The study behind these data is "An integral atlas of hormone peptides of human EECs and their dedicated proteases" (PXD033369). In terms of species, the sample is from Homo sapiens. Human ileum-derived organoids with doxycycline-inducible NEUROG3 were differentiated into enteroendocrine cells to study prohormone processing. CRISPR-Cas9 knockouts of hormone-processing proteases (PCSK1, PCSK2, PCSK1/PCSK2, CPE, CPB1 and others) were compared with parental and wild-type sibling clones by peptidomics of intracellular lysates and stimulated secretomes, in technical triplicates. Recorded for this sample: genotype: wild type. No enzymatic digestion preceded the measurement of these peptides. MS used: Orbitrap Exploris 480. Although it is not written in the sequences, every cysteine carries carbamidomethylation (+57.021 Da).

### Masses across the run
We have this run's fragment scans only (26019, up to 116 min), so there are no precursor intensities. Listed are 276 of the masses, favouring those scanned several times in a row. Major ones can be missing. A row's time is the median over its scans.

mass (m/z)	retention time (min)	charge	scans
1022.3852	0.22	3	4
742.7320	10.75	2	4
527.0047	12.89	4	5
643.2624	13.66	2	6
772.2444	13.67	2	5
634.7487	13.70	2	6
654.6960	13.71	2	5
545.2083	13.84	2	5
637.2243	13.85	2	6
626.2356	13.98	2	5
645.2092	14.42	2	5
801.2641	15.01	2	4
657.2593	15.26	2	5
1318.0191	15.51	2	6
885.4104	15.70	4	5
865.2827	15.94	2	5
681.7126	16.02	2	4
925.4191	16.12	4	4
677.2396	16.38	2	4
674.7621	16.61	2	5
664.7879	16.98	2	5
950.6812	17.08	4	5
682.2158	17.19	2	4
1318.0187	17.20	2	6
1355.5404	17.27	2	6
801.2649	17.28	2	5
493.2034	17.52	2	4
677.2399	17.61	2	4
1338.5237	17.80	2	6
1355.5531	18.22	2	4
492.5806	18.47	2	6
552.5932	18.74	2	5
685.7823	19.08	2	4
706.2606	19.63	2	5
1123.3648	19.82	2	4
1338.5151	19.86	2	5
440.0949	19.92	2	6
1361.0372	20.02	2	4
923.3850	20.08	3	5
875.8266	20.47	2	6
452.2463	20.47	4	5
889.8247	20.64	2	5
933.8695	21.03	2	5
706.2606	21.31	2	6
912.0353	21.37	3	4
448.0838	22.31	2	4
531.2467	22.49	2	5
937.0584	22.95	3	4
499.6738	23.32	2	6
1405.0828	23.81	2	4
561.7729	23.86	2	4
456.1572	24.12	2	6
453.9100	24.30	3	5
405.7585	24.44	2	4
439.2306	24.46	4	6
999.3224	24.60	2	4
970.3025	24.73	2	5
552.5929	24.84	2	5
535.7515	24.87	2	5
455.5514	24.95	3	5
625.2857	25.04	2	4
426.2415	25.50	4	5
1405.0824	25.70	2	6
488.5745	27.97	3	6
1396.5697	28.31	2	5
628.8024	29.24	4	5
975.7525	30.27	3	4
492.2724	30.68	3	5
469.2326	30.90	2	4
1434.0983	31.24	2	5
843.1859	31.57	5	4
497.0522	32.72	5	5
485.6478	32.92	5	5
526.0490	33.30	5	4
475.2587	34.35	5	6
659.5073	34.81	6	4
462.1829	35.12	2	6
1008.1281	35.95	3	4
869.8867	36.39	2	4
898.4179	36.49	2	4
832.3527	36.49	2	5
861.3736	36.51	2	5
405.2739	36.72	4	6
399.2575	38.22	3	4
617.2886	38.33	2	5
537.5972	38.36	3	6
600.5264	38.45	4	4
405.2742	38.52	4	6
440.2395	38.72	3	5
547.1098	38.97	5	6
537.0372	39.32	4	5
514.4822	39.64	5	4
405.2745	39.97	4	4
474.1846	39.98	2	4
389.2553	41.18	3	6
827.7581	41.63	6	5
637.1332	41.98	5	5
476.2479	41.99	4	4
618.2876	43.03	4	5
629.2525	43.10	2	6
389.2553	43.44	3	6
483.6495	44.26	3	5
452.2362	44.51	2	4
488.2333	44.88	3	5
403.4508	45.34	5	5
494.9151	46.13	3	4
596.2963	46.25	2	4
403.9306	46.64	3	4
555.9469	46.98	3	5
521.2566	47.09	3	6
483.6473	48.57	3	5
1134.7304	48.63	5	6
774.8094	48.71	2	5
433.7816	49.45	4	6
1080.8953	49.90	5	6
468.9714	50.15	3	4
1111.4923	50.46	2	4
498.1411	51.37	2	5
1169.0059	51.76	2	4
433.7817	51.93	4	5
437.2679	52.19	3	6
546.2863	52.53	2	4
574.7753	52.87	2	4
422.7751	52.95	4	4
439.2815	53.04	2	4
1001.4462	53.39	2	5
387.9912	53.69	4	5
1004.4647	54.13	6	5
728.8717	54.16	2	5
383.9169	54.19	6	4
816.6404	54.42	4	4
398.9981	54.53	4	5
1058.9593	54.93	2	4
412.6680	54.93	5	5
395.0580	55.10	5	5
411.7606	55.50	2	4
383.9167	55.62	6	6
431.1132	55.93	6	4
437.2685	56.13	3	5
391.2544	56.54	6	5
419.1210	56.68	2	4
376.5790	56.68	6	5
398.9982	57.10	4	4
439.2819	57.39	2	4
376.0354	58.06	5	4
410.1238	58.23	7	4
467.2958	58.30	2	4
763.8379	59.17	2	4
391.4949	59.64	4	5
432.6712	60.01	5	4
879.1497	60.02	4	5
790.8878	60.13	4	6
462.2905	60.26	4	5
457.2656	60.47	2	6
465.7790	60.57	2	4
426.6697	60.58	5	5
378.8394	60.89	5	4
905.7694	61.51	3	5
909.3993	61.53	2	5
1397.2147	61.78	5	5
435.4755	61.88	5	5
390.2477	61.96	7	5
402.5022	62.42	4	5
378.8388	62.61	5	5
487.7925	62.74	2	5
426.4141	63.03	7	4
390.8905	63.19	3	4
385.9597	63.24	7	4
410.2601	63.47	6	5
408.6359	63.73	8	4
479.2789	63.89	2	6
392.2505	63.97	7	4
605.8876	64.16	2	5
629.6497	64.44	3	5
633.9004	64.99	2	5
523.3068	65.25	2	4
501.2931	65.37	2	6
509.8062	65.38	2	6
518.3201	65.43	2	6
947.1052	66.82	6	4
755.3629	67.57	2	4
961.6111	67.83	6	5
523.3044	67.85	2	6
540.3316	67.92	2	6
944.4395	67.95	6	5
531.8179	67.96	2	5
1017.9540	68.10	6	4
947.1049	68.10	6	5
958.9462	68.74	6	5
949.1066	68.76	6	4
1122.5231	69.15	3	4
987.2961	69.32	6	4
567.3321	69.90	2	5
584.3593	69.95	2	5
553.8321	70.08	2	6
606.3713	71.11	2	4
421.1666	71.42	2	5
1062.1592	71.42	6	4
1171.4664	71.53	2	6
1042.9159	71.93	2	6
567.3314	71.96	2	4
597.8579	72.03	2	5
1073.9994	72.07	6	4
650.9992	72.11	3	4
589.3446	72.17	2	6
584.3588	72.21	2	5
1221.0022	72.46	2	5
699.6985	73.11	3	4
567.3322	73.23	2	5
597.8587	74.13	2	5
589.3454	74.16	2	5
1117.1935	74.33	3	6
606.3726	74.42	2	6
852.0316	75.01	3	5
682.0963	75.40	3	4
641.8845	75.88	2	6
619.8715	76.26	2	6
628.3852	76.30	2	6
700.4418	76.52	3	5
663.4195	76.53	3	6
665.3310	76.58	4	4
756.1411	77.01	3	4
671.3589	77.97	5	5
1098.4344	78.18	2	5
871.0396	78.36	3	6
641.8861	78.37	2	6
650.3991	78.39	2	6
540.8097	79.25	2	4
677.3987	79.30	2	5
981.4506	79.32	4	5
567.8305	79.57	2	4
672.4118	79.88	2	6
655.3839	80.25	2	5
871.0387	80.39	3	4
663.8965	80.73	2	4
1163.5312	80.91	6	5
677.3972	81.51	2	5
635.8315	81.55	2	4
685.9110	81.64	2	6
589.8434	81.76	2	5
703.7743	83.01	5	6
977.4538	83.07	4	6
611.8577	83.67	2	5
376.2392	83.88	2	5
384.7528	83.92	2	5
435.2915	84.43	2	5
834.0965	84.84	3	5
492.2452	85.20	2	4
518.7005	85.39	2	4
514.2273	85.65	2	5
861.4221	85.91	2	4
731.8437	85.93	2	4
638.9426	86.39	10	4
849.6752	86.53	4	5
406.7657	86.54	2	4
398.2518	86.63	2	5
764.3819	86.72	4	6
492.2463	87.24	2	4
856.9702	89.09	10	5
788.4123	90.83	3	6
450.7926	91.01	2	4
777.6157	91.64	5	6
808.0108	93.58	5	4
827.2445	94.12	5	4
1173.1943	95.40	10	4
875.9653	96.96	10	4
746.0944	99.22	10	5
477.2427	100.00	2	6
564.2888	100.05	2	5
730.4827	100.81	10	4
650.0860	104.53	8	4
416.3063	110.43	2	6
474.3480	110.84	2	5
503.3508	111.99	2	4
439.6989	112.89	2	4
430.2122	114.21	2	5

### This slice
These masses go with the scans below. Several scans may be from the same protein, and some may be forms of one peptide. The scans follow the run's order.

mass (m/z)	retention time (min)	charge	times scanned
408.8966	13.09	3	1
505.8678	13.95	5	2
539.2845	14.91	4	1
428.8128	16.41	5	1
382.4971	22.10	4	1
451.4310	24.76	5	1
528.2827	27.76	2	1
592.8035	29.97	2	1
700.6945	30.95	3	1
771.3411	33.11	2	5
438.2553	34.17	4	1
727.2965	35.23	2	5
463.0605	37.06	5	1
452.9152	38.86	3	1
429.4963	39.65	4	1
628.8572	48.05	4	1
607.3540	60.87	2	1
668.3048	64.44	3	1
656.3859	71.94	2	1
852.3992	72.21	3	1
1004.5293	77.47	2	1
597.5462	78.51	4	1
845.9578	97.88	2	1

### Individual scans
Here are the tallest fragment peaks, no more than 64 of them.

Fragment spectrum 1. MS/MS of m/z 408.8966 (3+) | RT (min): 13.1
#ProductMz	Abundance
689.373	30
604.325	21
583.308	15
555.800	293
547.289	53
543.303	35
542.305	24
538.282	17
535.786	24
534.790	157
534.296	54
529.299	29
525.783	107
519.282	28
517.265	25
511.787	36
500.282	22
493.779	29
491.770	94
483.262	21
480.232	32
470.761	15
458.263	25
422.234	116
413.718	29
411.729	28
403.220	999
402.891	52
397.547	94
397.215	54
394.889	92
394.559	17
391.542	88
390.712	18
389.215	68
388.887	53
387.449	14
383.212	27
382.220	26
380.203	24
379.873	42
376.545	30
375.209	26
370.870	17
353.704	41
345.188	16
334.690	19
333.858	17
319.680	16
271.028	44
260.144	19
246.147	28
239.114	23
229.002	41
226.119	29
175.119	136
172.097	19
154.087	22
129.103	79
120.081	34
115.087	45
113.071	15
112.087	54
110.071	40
Fragment assignments:
- Imm-H, 110.071
- Imm-R-NH3, 112.087
- Imm-F, 120.081
- y1, 175.119
- b2, 226.119
- b4++, 260.144
- y7+++, 333.858
- y5-NH3++, 345.188
- y5++, 353.704
- y8+++, 376.545
- b3, 382.220
- parent-H2O+++, 402.891
- parent-NH3+++, 403.220
- b6++, 411.729
- y6-NH3++, 413.718
- y6++, 422.234
- y7-NH3++, 491.770
- y7++, 500.282
- b4, 519.282
- b8++, 525.783
- y4-NH3, 542.305
- y8-NH3++, 555.800
- y5-NH3, 689.373
Suggested sequence: PQRHFRVER
Confidence: 0.99
From: Epidermal growth factor receptor kinase substrate 8-like protein 2 (EPS8L2, Q9H6S3)

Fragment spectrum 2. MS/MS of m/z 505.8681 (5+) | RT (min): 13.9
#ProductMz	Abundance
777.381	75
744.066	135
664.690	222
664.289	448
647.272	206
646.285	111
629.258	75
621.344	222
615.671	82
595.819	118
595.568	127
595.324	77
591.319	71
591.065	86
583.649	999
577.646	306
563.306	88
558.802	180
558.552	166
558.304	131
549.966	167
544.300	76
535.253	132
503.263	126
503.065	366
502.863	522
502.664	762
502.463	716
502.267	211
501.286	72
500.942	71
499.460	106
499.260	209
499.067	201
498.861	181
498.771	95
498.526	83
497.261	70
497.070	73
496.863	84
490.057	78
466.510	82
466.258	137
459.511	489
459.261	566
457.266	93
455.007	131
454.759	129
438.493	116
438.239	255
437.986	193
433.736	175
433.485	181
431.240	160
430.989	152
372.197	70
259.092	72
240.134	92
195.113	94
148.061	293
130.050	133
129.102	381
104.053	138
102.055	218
Fragment assignments:
- Imm-E, 102.055
- Imm-M, 104.053
- y1-H2O, 130.050
- y1, 148.061
- y2-NH3, 259.092
- b3, 372.197
- b8++, 457.266
- parent-H2O^5, 502.267
- parent-NH3^5, 502.463
- parent-NH3^5 iso1, 502.664
- parent-NH3^5 iso2, 502.863
- parent-NH3^5 iso3, 503.065
- y4, 535.253
- b14+++, 549.966
- b15+++, 583.649
- b16+++, 621.344
- y5-H2O, 646.285
- y5-NH3, 647.272
- y5, 664.289
- y6, 777.381
Suggested sequence: SRQVGKEKGKYKEETIEKMQE
Confidence: 0.90
From: Large ribosomal subunit protein uL24 (RPL26, P61254)

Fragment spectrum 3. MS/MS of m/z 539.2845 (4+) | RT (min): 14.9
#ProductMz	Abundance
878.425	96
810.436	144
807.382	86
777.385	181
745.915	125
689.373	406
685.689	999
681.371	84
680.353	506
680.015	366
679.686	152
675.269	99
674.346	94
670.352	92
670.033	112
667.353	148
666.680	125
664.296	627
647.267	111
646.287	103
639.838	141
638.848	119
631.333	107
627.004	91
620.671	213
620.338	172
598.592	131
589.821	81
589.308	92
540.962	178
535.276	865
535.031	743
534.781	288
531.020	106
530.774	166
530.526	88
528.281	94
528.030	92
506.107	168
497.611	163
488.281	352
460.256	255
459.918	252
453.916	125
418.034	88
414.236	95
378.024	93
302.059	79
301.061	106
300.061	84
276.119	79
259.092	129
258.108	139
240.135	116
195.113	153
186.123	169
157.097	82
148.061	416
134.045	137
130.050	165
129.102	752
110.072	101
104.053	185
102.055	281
Compared with scan 2, the neutral mass is about 371.20 Da lighter. The peaks in common include that scan's y1, y5 and y6. Moved by the same mass, divided by the ion's charge: that scan's b15+++ to 459.918 (b12+++ here), b16+++ to 497.611 (b13+++ here).
Fragment assignments:
- Imm-E, 102.055
- Imm-M, 104.053
- a2, 129.102
- y1-H2O, 130.050
- y1, 148.061
- b2, 157.097
- internal GK, 186.123
- y2-H2O, 258.108
- y2-NH3, 259.092
- y2, 276.119
- b4, 414.236
- b12+++, 459.918
- b12+++ iso1, 460.256
- b13+++, 497.611
- parent-H2O++++, 534.781
- parent-NH3++++, 535.031
- b16+++, 627.004
- b11++, 638.848
- y5-H2O, 646.287
- y5-NH3, 647.267
- y5, 664.296
- y16+++, 666.680
- y17+++, 685.689
- b12++, 689.373
- b13++, 745.915
- y6, 777.385
- b14++, 810.436
- y7, 878.425
Suggested sequence: VGKEKGKYKEETIEKMQE
Confidence: 0.99
From: Large ribosomal subunit protein uL24 (RPL26, P61254)

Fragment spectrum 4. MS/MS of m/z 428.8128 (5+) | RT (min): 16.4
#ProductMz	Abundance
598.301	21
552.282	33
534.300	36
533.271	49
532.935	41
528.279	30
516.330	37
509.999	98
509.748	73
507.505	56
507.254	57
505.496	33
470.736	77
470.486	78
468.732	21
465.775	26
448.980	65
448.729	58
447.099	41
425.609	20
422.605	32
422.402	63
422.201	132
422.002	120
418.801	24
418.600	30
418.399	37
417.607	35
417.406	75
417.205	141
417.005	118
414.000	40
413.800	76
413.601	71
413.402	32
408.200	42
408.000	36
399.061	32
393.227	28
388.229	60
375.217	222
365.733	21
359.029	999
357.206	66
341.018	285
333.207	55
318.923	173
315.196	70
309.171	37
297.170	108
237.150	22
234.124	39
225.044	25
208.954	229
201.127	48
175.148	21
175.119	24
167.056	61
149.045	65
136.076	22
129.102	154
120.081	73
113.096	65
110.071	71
Fragment assignments:
- Imm-H, 110.071
- Imm-F, 120.081
- Imm-Y, 136.076
- y1, 175.119
- a2, 234.124
- y6++, 365.733
- y3, 388.229
- y8++, 465.775
- y4, 516.330
- y13+++, 533.271
- y9++, 534.300
- y14+++, 552.282
Suggested sequence: NFSHGTHEYHAETIKNVR
Confidence: 0.90
From: Pyruvate kinase PKM (PKM, P14618)

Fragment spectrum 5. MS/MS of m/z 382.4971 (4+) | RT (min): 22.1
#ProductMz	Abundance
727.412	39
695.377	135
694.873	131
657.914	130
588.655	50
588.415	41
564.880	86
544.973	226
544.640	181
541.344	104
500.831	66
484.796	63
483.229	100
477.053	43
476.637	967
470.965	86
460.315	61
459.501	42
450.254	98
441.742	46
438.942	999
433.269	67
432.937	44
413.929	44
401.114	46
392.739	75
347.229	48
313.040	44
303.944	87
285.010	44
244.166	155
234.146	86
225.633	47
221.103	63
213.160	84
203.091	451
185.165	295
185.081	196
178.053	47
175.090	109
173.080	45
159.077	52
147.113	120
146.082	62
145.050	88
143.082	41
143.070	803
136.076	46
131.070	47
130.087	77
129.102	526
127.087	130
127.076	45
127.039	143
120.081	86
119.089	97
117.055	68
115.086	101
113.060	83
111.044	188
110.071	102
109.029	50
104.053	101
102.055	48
Fragment assignments:
- Imm-E, 102.055
- y1-H2O, 129.102
- y1-NH3, 130.087
- y1, 147.113
- a2, 185.165
- b2, 213.160
- y2, 234.146
- y3, 347.229
- y12+++, 438.942
- y4, 460.315
- y13+++, 476.637
- y9++, 500.831
- y10++, 564.880
- y5, 588.415
- y12++, 657.914
Suggested sequence: VLGEKGKNIKIISK
Confidence: 0.99
From: Pyruvate kinase PKM (PKM, P14618)

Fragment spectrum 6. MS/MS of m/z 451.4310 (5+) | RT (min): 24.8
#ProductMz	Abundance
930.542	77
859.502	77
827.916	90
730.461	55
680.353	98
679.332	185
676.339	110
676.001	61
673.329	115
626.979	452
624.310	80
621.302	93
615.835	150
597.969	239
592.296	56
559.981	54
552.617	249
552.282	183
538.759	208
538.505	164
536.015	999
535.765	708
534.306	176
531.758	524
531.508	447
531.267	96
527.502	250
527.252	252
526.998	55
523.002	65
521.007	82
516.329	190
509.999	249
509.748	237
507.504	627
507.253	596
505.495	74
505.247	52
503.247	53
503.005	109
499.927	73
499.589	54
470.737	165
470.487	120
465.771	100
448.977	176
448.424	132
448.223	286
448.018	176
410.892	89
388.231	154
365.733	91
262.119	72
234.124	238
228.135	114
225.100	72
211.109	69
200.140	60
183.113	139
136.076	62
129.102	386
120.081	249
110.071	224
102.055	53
Relative to scan 4, the neutral mass is about 113.09 Da heavier. Shared peaks include that scan's y3, y4, y6++, y8++, y9++ and y14+++.
Fragment assignments:
- Imm-E, 102.055
- Imm-H, 110.071
- Imm-F, 120.081
- Imm-Y, 136.076
- a2, 200.140
- b2-NH3, 211.109
- b2, 228.135
- y6++, 365.733
- y3, 388.231
- y10+++, 410.892
- y8++, 465.771
- y12+++, 499.589
- y12+++ iso1, 499.927
- y4, 516.329
- y9++, 534.306
- y14+++, 552.282
- y14+++ iso1, 552.617
- y15+++, 597.969
- y10++, 615.835
- y16+++, 626.979
- y17+++, 676.001
- y17+++ iso1, 676.339
- y11++, 680.353
- y6, 730.461
- y14++, 827.916
- y7, 859.502
- y8, 930.542
Suggested sequence: LNFSHGTHEYHAETIKNVR
Confidence: 0.99
From: Pyruvate kinase PKM (PKM, P14618)

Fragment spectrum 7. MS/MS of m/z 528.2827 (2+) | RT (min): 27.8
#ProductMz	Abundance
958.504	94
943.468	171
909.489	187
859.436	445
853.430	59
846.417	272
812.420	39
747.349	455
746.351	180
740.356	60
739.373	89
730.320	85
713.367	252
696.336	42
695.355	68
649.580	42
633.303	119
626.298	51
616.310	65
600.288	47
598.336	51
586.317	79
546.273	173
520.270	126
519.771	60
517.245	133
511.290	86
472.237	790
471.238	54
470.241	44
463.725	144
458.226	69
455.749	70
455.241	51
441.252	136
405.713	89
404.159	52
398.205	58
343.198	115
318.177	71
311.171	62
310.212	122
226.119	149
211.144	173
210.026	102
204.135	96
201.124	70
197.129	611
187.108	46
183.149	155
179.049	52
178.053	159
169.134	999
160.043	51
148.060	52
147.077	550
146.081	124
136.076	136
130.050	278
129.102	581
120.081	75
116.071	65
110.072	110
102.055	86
Fragment assignments:
- y1-NH3, 130.050
- y1, 147.077
- a2, 169.134
- b2, 197.129
- b3, 310.212
- y3, 343.198
- internal CKD, 404.159
- b7++, 405.713
- y4, 458.226
- b4, 470.241
- y8-NH3++, 471.238
- internal LCKD, 517.245
- parent-NH3++, 519.771
- y5, 586.317
- b5, 598.336
- b6-H2O, 695.355
- b6-NH3, 696.336
- b6, 713.367
- y6, 746.351
- y7, 859.436
- b8, 909.489
- y8, 958.504
Suggested sequence: PVLCKDPVQ
Confidence: 0.99
From: Pyruvate kinase PKM (PKM, P14618)

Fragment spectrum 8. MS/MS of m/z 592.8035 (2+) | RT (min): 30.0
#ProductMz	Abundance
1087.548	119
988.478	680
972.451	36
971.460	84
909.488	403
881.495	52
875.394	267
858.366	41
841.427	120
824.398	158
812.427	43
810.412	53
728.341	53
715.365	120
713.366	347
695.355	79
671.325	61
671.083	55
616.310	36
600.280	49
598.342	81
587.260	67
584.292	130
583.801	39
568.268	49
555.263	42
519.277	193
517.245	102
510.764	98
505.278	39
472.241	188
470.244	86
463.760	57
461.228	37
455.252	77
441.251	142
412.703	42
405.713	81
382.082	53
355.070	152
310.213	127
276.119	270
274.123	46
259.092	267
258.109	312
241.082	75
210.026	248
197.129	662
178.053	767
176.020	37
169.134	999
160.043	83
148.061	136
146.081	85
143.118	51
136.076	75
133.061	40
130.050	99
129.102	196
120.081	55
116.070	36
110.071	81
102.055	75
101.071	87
Compared with scan 7, this peptide measures about 129.04 Da heavier. Shared peaks include scan 7's b2, b3, b4, b5, b6, b7++ and b8. Shifted by that mass: scan 7's y1 to 276.119 (y2 here), y3 to 472.241 (y4 here), y5 to 715.365 (y6 here), y6 to 875.394 (y7 here), y7 to 988.478 (y8 here).
Fragment assignments:
- Imm-Q, 101.071
- Imm-E, 102.055
- y1-H2O, 130.050
- y1, 148.061
- a2, 169.134
- b2, 197.129
- y2-H2O, 258.109
- y2-NH3, 259.092
- internal LC, 274.123
- y2, 276.119
- b3, 310.213
- b7++, 405.713
- b8++, 455.252
- b4, 470.244
- y4, 472.241
- b9-NH3++, 510.764
- internal LCKD, 517.245
- b9++, 519.277
- parent-H2O++, 583.801
- parent-NH3++, 584.292
- b5, 598.342
- b6-H2O, 695.355
- b6, 713.366
- y6, 715.365
- b7, 810.412
- y7-NH3, 858.366
- y7, 875.394
- a8, 881.495
- b8, 909.488
- y8-NH3, 971.460
- y8, 988.478
- y9, 1087.548
Suggested sequence: PVLCKDPVQE
Confidence: 0.99
From: Pyruvate kinase PKM (PKM, P14618)

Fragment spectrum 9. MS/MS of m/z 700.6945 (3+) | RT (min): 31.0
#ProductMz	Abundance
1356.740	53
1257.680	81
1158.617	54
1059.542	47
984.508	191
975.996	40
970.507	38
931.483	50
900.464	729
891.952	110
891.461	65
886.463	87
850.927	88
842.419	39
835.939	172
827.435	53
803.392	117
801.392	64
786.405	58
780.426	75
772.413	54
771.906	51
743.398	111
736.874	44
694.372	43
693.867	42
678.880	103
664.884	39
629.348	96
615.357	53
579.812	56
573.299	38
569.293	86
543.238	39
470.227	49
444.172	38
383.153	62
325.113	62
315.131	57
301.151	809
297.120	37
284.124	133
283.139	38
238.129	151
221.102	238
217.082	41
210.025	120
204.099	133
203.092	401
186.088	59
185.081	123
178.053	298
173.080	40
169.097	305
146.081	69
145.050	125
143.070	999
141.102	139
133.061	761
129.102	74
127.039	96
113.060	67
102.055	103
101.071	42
Fragment assignments:
- Imm-Q, 101.071
- Imm-E, 102.055
- y1, 133.061
- internal PA-CO, 141.102
- internal PA, 169.097
- y2-H2O, 186.088
- y2, 204.099
- b2, 217.082
- y3-H2O, 283.139
- y3-NH3, 284.124
- internal EGQ-H2O, 297.120
- y3, 301.151
- internal EGQ, 315.131
- internal EGQE, 444.172
- b5, 573.299
- b10++, 579.812
- b11++, 629.348
- b12++, 678.880
- b13++, 743.398
- b14++, 771.906
- b14++ iso1, 772.413
- b7, 803.392
- b15-NH3++, 827.435
- b15++, 835.939
- b16-H2O++, 891.461
- b16-NH3++, 891.952
- b16++, 900.464
- b8, 931.483
- b18-NH3++, 975.996
- b18++, 984.508
- b9, 1059.542
- b10, 1158.617
- b11, 1257.680
- b12, 1356.740
Suggested sequence: DTISRTEKQVVVEGQEPAN
Confidence: 0.99
From: Villin-1 (VIL1, P09327)

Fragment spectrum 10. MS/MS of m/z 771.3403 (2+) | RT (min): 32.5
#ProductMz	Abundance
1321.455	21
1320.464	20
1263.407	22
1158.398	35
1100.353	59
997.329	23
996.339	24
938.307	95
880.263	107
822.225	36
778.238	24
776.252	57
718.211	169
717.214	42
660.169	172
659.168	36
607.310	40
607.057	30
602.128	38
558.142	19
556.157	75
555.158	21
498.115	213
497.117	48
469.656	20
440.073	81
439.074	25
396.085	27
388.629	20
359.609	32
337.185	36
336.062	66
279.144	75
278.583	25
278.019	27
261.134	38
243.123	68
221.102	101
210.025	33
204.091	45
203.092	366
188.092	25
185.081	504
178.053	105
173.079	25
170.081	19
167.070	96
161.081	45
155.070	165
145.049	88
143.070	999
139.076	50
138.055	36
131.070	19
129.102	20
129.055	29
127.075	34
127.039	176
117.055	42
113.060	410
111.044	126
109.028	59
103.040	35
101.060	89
Fragment assignments: none made
Suggested sequence: unidentified

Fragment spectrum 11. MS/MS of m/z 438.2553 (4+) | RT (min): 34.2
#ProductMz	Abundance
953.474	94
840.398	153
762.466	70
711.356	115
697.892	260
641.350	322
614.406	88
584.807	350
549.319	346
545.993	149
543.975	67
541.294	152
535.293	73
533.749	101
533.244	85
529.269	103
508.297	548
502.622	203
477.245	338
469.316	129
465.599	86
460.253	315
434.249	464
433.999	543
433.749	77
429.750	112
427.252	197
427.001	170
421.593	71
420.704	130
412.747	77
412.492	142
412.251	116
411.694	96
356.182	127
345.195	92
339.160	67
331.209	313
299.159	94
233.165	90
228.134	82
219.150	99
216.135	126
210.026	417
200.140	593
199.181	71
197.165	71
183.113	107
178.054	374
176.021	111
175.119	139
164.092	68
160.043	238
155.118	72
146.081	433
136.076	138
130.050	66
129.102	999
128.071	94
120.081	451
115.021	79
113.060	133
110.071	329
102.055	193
Fragment assignments:
- Imm-E, 102.055
- Imm-H, 110.071
- y1, 175.119
- a2, 200.140
- internal SK, 216.135
- b2, 228.134
- y5++, 299.159
- y3, 331.209
- y6++, 356.182
- y7-H2O++, 411.694
- y7++, 420.704
- parent-H2O++++, 433.749
- parent-NH3++++, 433.999
- parent-NH3++++ iso1, 434.249
- y4, 460.253
- y12+++, 465.599
- b4, 469.316
- y8++, 477.245
- y13+++, 508.297
- y9++, 541.294
- y14+++, 545.993
- y10++, 584.807
- y11++, 641.350
- y12++, 697.892
- y6, 711.356
- y7, 840.398
- y8, 953.474
Suggested sequence: NIKIISKIENHEGVR
Confidence: 0.99
From: Pyruvate kinase PKM (PKM, P14618)

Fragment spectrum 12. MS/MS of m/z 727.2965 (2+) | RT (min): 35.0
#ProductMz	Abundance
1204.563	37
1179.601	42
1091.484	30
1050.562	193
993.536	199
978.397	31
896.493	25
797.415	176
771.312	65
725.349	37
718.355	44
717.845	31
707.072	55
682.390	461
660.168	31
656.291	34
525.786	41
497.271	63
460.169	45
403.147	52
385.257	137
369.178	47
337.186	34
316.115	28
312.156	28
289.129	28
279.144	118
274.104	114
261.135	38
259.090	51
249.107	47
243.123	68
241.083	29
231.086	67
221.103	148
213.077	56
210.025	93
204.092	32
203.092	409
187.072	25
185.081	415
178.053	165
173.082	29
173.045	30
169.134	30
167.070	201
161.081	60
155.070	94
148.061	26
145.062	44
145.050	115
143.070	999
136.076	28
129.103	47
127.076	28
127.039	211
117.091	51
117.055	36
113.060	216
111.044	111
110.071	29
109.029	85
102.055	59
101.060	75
Fragment assignments: none made
Suggested sequence: unidentified

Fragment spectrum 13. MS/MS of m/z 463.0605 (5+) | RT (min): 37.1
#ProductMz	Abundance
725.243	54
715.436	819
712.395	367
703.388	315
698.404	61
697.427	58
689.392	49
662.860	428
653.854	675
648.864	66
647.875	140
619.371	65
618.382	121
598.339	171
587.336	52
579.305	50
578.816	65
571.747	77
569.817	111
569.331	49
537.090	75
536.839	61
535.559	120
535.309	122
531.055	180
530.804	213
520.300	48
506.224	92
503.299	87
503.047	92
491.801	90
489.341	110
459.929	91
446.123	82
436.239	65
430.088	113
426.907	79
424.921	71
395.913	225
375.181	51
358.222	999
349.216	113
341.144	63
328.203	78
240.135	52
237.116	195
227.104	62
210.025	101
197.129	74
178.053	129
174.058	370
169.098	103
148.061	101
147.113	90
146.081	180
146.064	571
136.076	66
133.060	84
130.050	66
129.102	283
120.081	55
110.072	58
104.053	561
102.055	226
Fragment assignments:
- Imm-E, 102.055
- Imm-M, 104.053
- y1-H2O, 129.102
- a1, 146.064
- y1, 147.113
- b1, 174.058
- y9+++, 328.203
- y6-H2O++, 349.216
- y6++, 358.222
- y4, 489.341
- y9++, 491.801
- internal PETLK, 569.331
- y5, 618.382
- y6-H2O, 697.427
- y6-NH3, 698.404
- y6, 715.436
Suggested sequence: (ac)-MEGVEEKKKEVPAVPETLKK
Confidence: 0.90
From: Large ribosomal subunit protein uL30 (RPL7, P18124)

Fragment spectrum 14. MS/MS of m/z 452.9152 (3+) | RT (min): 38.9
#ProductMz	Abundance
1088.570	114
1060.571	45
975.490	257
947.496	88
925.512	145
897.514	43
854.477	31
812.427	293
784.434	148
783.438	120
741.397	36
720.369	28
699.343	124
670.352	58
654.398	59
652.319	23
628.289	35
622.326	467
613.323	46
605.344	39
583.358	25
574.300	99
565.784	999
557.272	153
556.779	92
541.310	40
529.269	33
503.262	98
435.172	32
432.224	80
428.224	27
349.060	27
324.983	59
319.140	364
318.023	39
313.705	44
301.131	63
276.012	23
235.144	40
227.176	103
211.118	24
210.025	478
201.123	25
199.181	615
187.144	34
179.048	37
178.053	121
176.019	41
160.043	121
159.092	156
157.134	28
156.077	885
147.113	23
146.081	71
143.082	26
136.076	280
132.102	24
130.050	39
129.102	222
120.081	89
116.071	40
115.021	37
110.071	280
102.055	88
Fragment assignments:
- Imm-E, 102.055
- Imm-H, 110.071
- Imm-Y, 136.076
- internal AA, 143.082
- y1, 156.077
- a2, 199.181
- b2, 227.176
- y2-H2O, 301.131
- y2, 319.140
- internal AREA, 428.224
- y3, 432.224
- y4, 503.262
- y10-H2O++, 556.779
- y10-NH3++, 557.272
- y10++, 565.784
- y5, 574.300
- b5, 583.358
- y11-H2O++, 613.323
- y11++, 622.326
- b6, 654.398
- b7, 783.438
- b8, 854.477
- a9, 897.514
- b9, 925.512
Suggested sequence: LIAREAEAAIYH
Confidence: 0.99
From: Pyruvate kinase PKM (PKM, P14618)

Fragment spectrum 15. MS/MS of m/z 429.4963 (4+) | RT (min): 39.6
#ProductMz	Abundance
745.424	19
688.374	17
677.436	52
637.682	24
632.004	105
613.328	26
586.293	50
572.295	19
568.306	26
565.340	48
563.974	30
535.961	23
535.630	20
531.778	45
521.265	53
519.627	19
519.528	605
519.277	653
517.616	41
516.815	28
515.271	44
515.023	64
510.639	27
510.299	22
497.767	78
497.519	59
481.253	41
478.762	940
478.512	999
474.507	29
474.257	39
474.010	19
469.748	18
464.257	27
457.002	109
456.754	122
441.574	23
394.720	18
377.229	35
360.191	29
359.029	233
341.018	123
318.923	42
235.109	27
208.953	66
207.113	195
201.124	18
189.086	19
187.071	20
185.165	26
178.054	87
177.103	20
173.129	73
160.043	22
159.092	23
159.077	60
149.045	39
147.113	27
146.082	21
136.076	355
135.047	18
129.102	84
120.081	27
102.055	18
Fragment assignments:
- Imm-F, 120.081
- y1-H2O, 129.102
- y1, 147.113
- a2, 159.077
- b2, 187.071
- y11+++, 377.229
- b14+++, 441.574
- b5-H2O, 481.253
- y15+++, 510.299
- y15+++ iso1, 510.639
- y10++, 516.815
- y11++, 565.340
- b6, 586.293
- y6, 677.436
Suggested sequence: DAVRGSPAANVGVKVFK
Confidence: 0.90
From: Transthyretin (TTR, O46375, Bos taurus), a common contaminant

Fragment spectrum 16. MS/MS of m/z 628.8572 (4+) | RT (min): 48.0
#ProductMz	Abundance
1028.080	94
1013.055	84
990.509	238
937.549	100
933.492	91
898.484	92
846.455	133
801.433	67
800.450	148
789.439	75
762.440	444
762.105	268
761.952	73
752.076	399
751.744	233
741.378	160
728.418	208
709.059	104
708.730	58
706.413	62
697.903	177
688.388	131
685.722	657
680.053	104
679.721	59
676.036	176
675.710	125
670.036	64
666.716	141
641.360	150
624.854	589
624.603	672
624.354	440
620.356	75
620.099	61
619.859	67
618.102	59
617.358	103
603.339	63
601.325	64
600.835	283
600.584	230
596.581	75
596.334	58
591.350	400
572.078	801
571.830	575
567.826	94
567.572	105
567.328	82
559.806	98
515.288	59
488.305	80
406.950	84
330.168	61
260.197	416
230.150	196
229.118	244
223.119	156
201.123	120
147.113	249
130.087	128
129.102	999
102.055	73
Fragment assignments:
- Imm-E, 102.055
- y1-H2O, 129.102
- y1-NH3, 130.087
- y1, 147.113
- a2, 201.123
- b2, 229.118
- internal TK, 230.150
- y2, 260.197
- b3, 330.168
- y4, 488.305
- b5, 515.288
- y11++, 559.806
- y22++++, 571.830
- y22++++ iso1, 572.078
- y17+++, 591.350
- y23++++, 600.584
- y23++++ iso1, 600.835
- y5, 617.358
- parent-H2O++++, 624.354
- parent-NH3++++, 624.603
- parent-NH3++++ iso1, 624.854
- b12++, 641.360
- y19+++, 666.716
- b20+++, 675.710
- y20+++, 685.722
- y6, 688.388
- b13++, 697.903
- b21+++, 708.730
- b21+++ iso1, 709.059
- y21+++, 728.418
- b7, 741.378
- b22+++, 751.744
- b22+++ iso1, 752.076
- b14++, 761.952
- y22+++, 762.105
- y22+++ iso1, 762.440
- y7, 789.439
- y23+++, 800.450
- y8, 846.455
- y9, 933.492
- y10, 990.509
- b20++, 1013.055
- y20++, 1028.080
Suggested sequence: LDTKGPEIRTGLIKGSGTAEVELK
Confidence: 0.99
From: Pyruvate kinase PKM (PKM, P14618)

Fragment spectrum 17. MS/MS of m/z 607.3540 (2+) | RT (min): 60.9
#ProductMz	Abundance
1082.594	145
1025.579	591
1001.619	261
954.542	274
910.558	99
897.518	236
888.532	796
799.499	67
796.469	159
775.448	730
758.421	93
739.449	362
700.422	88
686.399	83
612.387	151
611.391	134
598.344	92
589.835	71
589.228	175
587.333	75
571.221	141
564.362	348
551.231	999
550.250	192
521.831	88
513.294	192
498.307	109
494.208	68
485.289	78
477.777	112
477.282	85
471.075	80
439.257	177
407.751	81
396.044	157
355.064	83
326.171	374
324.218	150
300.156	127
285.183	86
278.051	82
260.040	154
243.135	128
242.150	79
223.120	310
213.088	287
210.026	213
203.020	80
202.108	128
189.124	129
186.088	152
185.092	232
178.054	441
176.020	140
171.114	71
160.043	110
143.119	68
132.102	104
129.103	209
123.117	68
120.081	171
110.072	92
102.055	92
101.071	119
Fragment assignments:
- y2-H2O, 171.114
- a2, 185.092
- y2, 189.124
- b2, 213.088
- y3-H2O, 242.150
- b3, 326.171
- b4, 439.257
- b8++, 477.777
- b9++, 513.294
- parent-H2O++, 598.344
- y6, 612.387
- b6, 758.421
- y7, 775.448
- y8, 888.532
- b8, 954.542
- y9, 1001.619
- b9, 1025.579
Suggested sequence: DPILYRPVAVA
Confidence: 0.99
From: Pyruvate kinase PKM (PKM, P14618)

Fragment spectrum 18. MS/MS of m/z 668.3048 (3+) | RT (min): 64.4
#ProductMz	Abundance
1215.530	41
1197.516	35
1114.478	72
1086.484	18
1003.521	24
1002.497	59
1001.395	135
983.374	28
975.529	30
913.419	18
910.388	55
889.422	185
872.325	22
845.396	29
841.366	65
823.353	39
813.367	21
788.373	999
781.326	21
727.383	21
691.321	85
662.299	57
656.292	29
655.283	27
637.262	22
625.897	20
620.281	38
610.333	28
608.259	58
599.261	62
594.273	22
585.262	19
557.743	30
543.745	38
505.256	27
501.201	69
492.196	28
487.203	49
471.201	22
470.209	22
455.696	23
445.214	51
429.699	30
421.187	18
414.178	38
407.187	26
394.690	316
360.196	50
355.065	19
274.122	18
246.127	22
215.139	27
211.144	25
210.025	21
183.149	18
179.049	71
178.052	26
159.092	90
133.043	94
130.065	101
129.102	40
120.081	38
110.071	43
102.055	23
Fragment assignments:
- a1, 102.055
- Imm-H, 110.071
- Imm-F, 120.081
- Imm-C(cam), 133.043
- Imm-W, 159.092
- y1, 179.049
- internal LT, 215.139
- y2-H2O, 274.122
- y7++, 394.690
- b3, 414.178
- b7++, 421.187
- y8++, 445.214
- b4, 471.201
- b8-H2O++, 492.196
- b8++, 501.201
- y4, 505.256
- b9++, 557.743
- b10-H2O++, 599.261
- internal PADRGL, 610.333
- y5, 620.281
- b6, 655.283
- parent-H2O+++, 662.299
- y6, 691.321
- y7, 788.373
- a7, 813.367
- b7-H2O, 823.353
- b7, 841.366
- y8, 889.422
- b8, 1001.395
- y9, 1002.497
- a9, 1086.484
- b9, 1114.478
- b10-H2O, 1197.516
- b10, 1215.530
Suggested sequence: EFHGPSWCLTPADRGLC
Confidence: 0.99
From: Tissue factor pathway inhibitor (TFPI, P10646)

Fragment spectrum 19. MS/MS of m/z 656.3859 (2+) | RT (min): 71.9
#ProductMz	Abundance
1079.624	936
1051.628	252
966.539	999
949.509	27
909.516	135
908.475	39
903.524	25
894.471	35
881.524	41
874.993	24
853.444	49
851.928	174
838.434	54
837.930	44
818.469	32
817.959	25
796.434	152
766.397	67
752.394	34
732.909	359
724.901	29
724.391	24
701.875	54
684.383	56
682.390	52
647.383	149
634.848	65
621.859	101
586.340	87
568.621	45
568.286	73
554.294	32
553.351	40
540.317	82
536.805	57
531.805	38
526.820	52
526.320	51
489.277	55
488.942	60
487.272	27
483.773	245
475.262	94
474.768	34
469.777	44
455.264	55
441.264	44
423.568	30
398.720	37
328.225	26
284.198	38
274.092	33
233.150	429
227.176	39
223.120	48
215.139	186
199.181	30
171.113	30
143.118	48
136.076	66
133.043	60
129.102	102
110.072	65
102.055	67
Fragment assignments:
- y1-H2O, 102.055
- internal LG-CO, 143.118
- internal LG, 171.113
- internal IL-CO, 199.181
- y2-H2O, 215.139
- internal IL, 227.176
- y2, 233.150
- internal LGI, 284.198
- y3-H2O, 328.225
- b7++, 398.720
- b8++, 455.264
- b9-H2O++, 474.768
- b9-NH3++, 475.262
- b9++, 483.773
- b10-NH3++, 531.805
- b10++, 540.317
- b5, 553.351
- parent-H2O++, 647.383
- b6, 682.390
- b7, 796.434
- a8, 881.524
- b8, 909.516
- b9-NH3, 949.509
- b9, 966.539
- a10, 1051.628
- b10, 1079.624
Suggested sequence: SPRIVENLGILT
Confidence: 0.99
From: Epidermal growth factor receptor kinase substrate 8-like protein 2 (EPS8L2, Q9H6S3)

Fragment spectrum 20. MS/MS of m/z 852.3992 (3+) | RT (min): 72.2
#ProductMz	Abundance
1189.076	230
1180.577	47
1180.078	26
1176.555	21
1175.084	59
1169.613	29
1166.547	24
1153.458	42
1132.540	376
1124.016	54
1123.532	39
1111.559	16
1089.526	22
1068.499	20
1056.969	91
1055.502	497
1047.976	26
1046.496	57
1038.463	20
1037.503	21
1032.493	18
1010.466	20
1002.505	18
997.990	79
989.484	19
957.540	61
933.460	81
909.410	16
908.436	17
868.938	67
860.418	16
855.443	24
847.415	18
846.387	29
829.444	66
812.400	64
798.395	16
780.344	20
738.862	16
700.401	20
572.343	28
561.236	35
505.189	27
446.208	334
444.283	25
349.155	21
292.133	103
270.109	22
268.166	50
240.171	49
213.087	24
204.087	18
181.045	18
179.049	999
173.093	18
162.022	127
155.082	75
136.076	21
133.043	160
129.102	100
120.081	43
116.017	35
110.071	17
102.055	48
Fragment assignments:
- Imm-E, 102.055
- Imm-F, 120.081
- Imm-C(cam), 133.043
- internal PG, 155.082
- y1, 179.049
- internal PD, 213.087
- internal PGI, 268.166
- internal DPG, 270.109
- y2, 292.133
- y3, 349.155
- b4, 444.283
- y4, 446.208
- y5, 561.236
- b5, 572.343
- b6, 700.401
- b12++, 738.862
- internal PDFCFL, 780.344
- b13++, 812.400
- b7, 829.444
- parent-H2O+++, 846.387
- b14-NH3++, 860.418
- b14++, 868.938
- b15++, 933.460
- b8, 957.540
- b16++, 997.990
- b17-H2O++, 1046.496
- b17++, 1055.502
- b19-H2O++, 1123.532
- b19-NH3++, 1124.016
- b19++, 1132.540
- b10, 1169.613
- b20-H2O++, 1180.078
- b20-H2O++ iso1, 1180.577
- b20++, 1189.076
Suggested sequence: KTTLQQEKPDFCFLEEDPGIC
Confidence: 0.99
From: Tissue factor pathway inhibitor (TFPI, P10646)

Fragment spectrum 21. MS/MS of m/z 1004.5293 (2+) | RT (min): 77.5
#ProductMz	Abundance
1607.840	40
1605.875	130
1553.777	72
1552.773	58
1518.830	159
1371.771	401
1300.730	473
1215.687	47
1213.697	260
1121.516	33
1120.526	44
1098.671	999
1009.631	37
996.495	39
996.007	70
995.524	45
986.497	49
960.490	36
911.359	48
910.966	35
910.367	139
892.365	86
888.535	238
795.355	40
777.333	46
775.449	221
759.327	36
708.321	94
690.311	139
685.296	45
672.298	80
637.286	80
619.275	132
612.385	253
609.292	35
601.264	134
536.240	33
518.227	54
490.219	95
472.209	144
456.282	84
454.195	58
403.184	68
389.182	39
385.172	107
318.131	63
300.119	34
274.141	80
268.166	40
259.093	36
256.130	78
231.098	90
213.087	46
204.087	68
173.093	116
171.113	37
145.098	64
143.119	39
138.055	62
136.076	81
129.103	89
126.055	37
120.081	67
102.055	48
Against scan 17, the neutral mass is about 794.35 Da heavier. Shared peaks include that scan's y6, y7 and y8. Moved by the same mass: scan 17's b3 to 1120.526 (b11 here), b6 to 1552.773 (b14 here).
Fragment assignments:
- Imm-E, 102.055
- Imm-F, 120.081
- Imm-Y, 136.076
- a2, 145.098
- y2-H2O, 171.113
- b2, 173.093
- internal DP, 213.087
- internal TE, 231.098
- b3-H2O, 256.130
- internal PVA, 268.166
- b3, 274.141
- internal SDP, 300.119
- internal TES, 318.131
- b4-H2O, 385.172
- b4, 403.184
- y5, 456.282
- b5-H2O, 472.209
- b5, 490.219
- a6, 609.292
- y6, 612.385
- b6-H2O, 619.275
- b6, 637.286
- b7-H2O, 690.311
- b7, 708.321
- y7, 775.449
- b8, 795.355
- y8, 888.535
- b9-H2O, 892.365
- parent-H2O++, 995.524
- parent-NH3++, 996.007
- y10, 1098.671
- b11, 1120.526
- y11, 1213.697
- y12, 1300.730
- y13, 1371.771
- y14, 1518.830
- b14, 1552.773
- b14 iso1, 1553.777
- y15, 1605.875
Suggested sequence: TATESFASDPILYRPVAVA
Confidence: 0.99
From: Pyruvate kinase PKM (PKM, P14618)

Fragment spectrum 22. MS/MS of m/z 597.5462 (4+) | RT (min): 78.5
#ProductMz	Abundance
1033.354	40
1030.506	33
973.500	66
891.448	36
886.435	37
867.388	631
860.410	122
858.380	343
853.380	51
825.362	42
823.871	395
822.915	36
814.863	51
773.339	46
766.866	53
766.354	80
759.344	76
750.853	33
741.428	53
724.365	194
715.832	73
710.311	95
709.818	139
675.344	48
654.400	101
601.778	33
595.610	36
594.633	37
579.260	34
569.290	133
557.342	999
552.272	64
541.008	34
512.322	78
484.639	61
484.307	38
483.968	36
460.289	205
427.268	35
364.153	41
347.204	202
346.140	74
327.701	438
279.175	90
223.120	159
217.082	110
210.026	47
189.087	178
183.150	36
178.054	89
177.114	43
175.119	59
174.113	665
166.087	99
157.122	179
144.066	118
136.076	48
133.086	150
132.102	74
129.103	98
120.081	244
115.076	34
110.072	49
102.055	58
Fragment assignments:
- Imm-E, 102.055
- Imm-H, 110.072
- Imm-F, 120.081
- y1, 175.119
- a2, 189.087
- b2, 217.082
- y5++, 279.175
- y6++, 327.701
- b3-H2O, 346.140
- y3, 347.204
- b3, 364.153
- y4, 460.289
- y5, 557.342
- y15+++, 594.633
- y6, 654.400
- y17+++, 675.344
- b11++, 709.818
- y18+++, 724.365
- y7, 741.428
- b12++, 766.354
- b13-H2O++, 814.863
- y14++, 822.915
- b13++, 823.871
- b14-H2O++, 858.380
- b14++, 867.388
- y15++, 891.448
Suggested sequence: DTFLEHMCRLDIDSPPITAR
Confidence: 0.99
From: Pyruvate kinase PKM (PKM, P14618)

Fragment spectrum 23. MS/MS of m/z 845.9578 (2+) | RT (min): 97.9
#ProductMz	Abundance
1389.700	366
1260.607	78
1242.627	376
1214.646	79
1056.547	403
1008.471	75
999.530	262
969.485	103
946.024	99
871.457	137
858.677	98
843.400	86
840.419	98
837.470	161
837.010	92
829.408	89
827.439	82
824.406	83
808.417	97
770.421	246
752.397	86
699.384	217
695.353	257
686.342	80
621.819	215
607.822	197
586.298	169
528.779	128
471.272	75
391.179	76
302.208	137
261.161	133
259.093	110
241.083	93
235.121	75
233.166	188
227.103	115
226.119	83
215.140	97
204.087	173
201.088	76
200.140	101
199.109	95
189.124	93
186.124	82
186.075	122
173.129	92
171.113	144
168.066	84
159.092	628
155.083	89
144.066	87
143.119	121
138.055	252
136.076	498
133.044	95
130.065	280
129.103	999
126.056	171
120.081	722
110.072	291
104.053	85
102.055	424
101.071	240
Fragment assignments:
- Imm-Q, 101.071
- Imm-F, 120.081
- Imm-W, 159.092
- y2-H2O, 171.113
- y2, 189.124
- y3, 302.208
- internal GWF, 391.179
- b4, 471.272
- b10++, 528.779
- b5, 586.298
- b11++, 621.819
- b12-H2O++, 686.342
- b12++, 695.353
- b6, 699.384
- b7, 770.421
- b9, 999.530
- b10, 1056.547
- b11, 1242.627
- b12, 1389.700
Suggested sequence: SRQVDIATQGWFIGL
Confidence: 0.90
From: Neuronal cell adhesion molecule (NRCAM, Q92823)

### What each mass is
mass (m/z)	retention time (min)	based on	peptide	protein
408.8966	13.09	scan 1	PQRHFRVER	EPS8L2
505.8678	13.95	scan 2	SRQVGKEKGKYKEETIEKMQE	RPL26
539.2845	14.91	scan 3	VGKEKGKYKEETIEKMQE	RPL26
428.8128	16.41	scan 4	NFSHGTHEYHAETIKNVR	PKM
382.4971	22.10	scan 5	VLGEKGKNIKIISK	PKM
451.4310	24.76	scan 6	LNFSHGTHEYHAETIKNVR	PKM
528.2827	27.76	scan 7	PVLCKDPVQ	PKM
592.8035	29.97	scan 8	PVLCKDPVQE	PKM
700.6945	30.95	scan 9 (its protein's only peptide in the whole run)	DTISRTEKQVVVEGQEPAN	VIL1 (rests on one peptide)
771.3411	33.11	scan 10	unassigned	-
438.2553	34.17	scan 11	NIKIISKIENHEGVR	PKM
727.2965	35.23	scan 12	unassigned	-
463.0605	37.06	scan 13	(ac)-MEGVEEKKKEVPAVPETLKK	RPL7
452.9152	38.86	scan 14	LIAREAEAAIYH	PKM
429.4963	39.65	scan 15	DAVRGSPAANVGVKVFK	TTR of Bos taurus, a contaminant
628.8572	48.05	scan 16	LDTKGPEIRTGLIKGSGTAEVELK	PKM
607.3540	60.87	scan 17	DPILYRPVAVA	PKM
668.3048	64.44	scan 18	EFHGPSWCLTPADRGLC	TFPI
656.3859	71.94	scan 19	SPRIVENLGILT	EPS8L2
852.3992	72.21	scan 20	KTTLQQEKPDFCFLEEDPGIC	TFPI
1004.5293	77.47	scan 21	TATESFASDPILYRPVAVA	PKM
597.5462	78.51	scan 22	DTFLEHMCRLDIDSPPITAR	PKM
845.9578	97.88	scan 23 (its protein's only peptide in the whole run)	SRQVDIATQGWFIGL	NRCAM (rests on one peptide)

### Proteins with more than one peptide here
- Scans 1 and 19: 2 peptides of Epidermal growth factor receptor kinase substrate 8-like protein 2 (EPS8L2, Q9H6S3). These scans cover residues 608-616 and 643-654 of its 715 residues.
- Scans 2 and 3: 2 peptides of Large ribosomal subunit protein uL24 (RPL26, P61254). These scans cover residues 125-145 of its 145 residues.
- Scans 4, 5, 6, 7, 8, 11, 14, 16, 17, 21 and 22: 11 peptides of Pyruvate kinase PKM (PKM, P14618). These scans cover residues 24-43, 74-135, 257-278, 380-391 and 471-480 of its 531 residues.
- Scans 18 and 20: 2 peptides of Tissue factor pathway inhibitor (TFPI, P10646). These scans cover residues 114-134 and 210-226 of its 304 residues.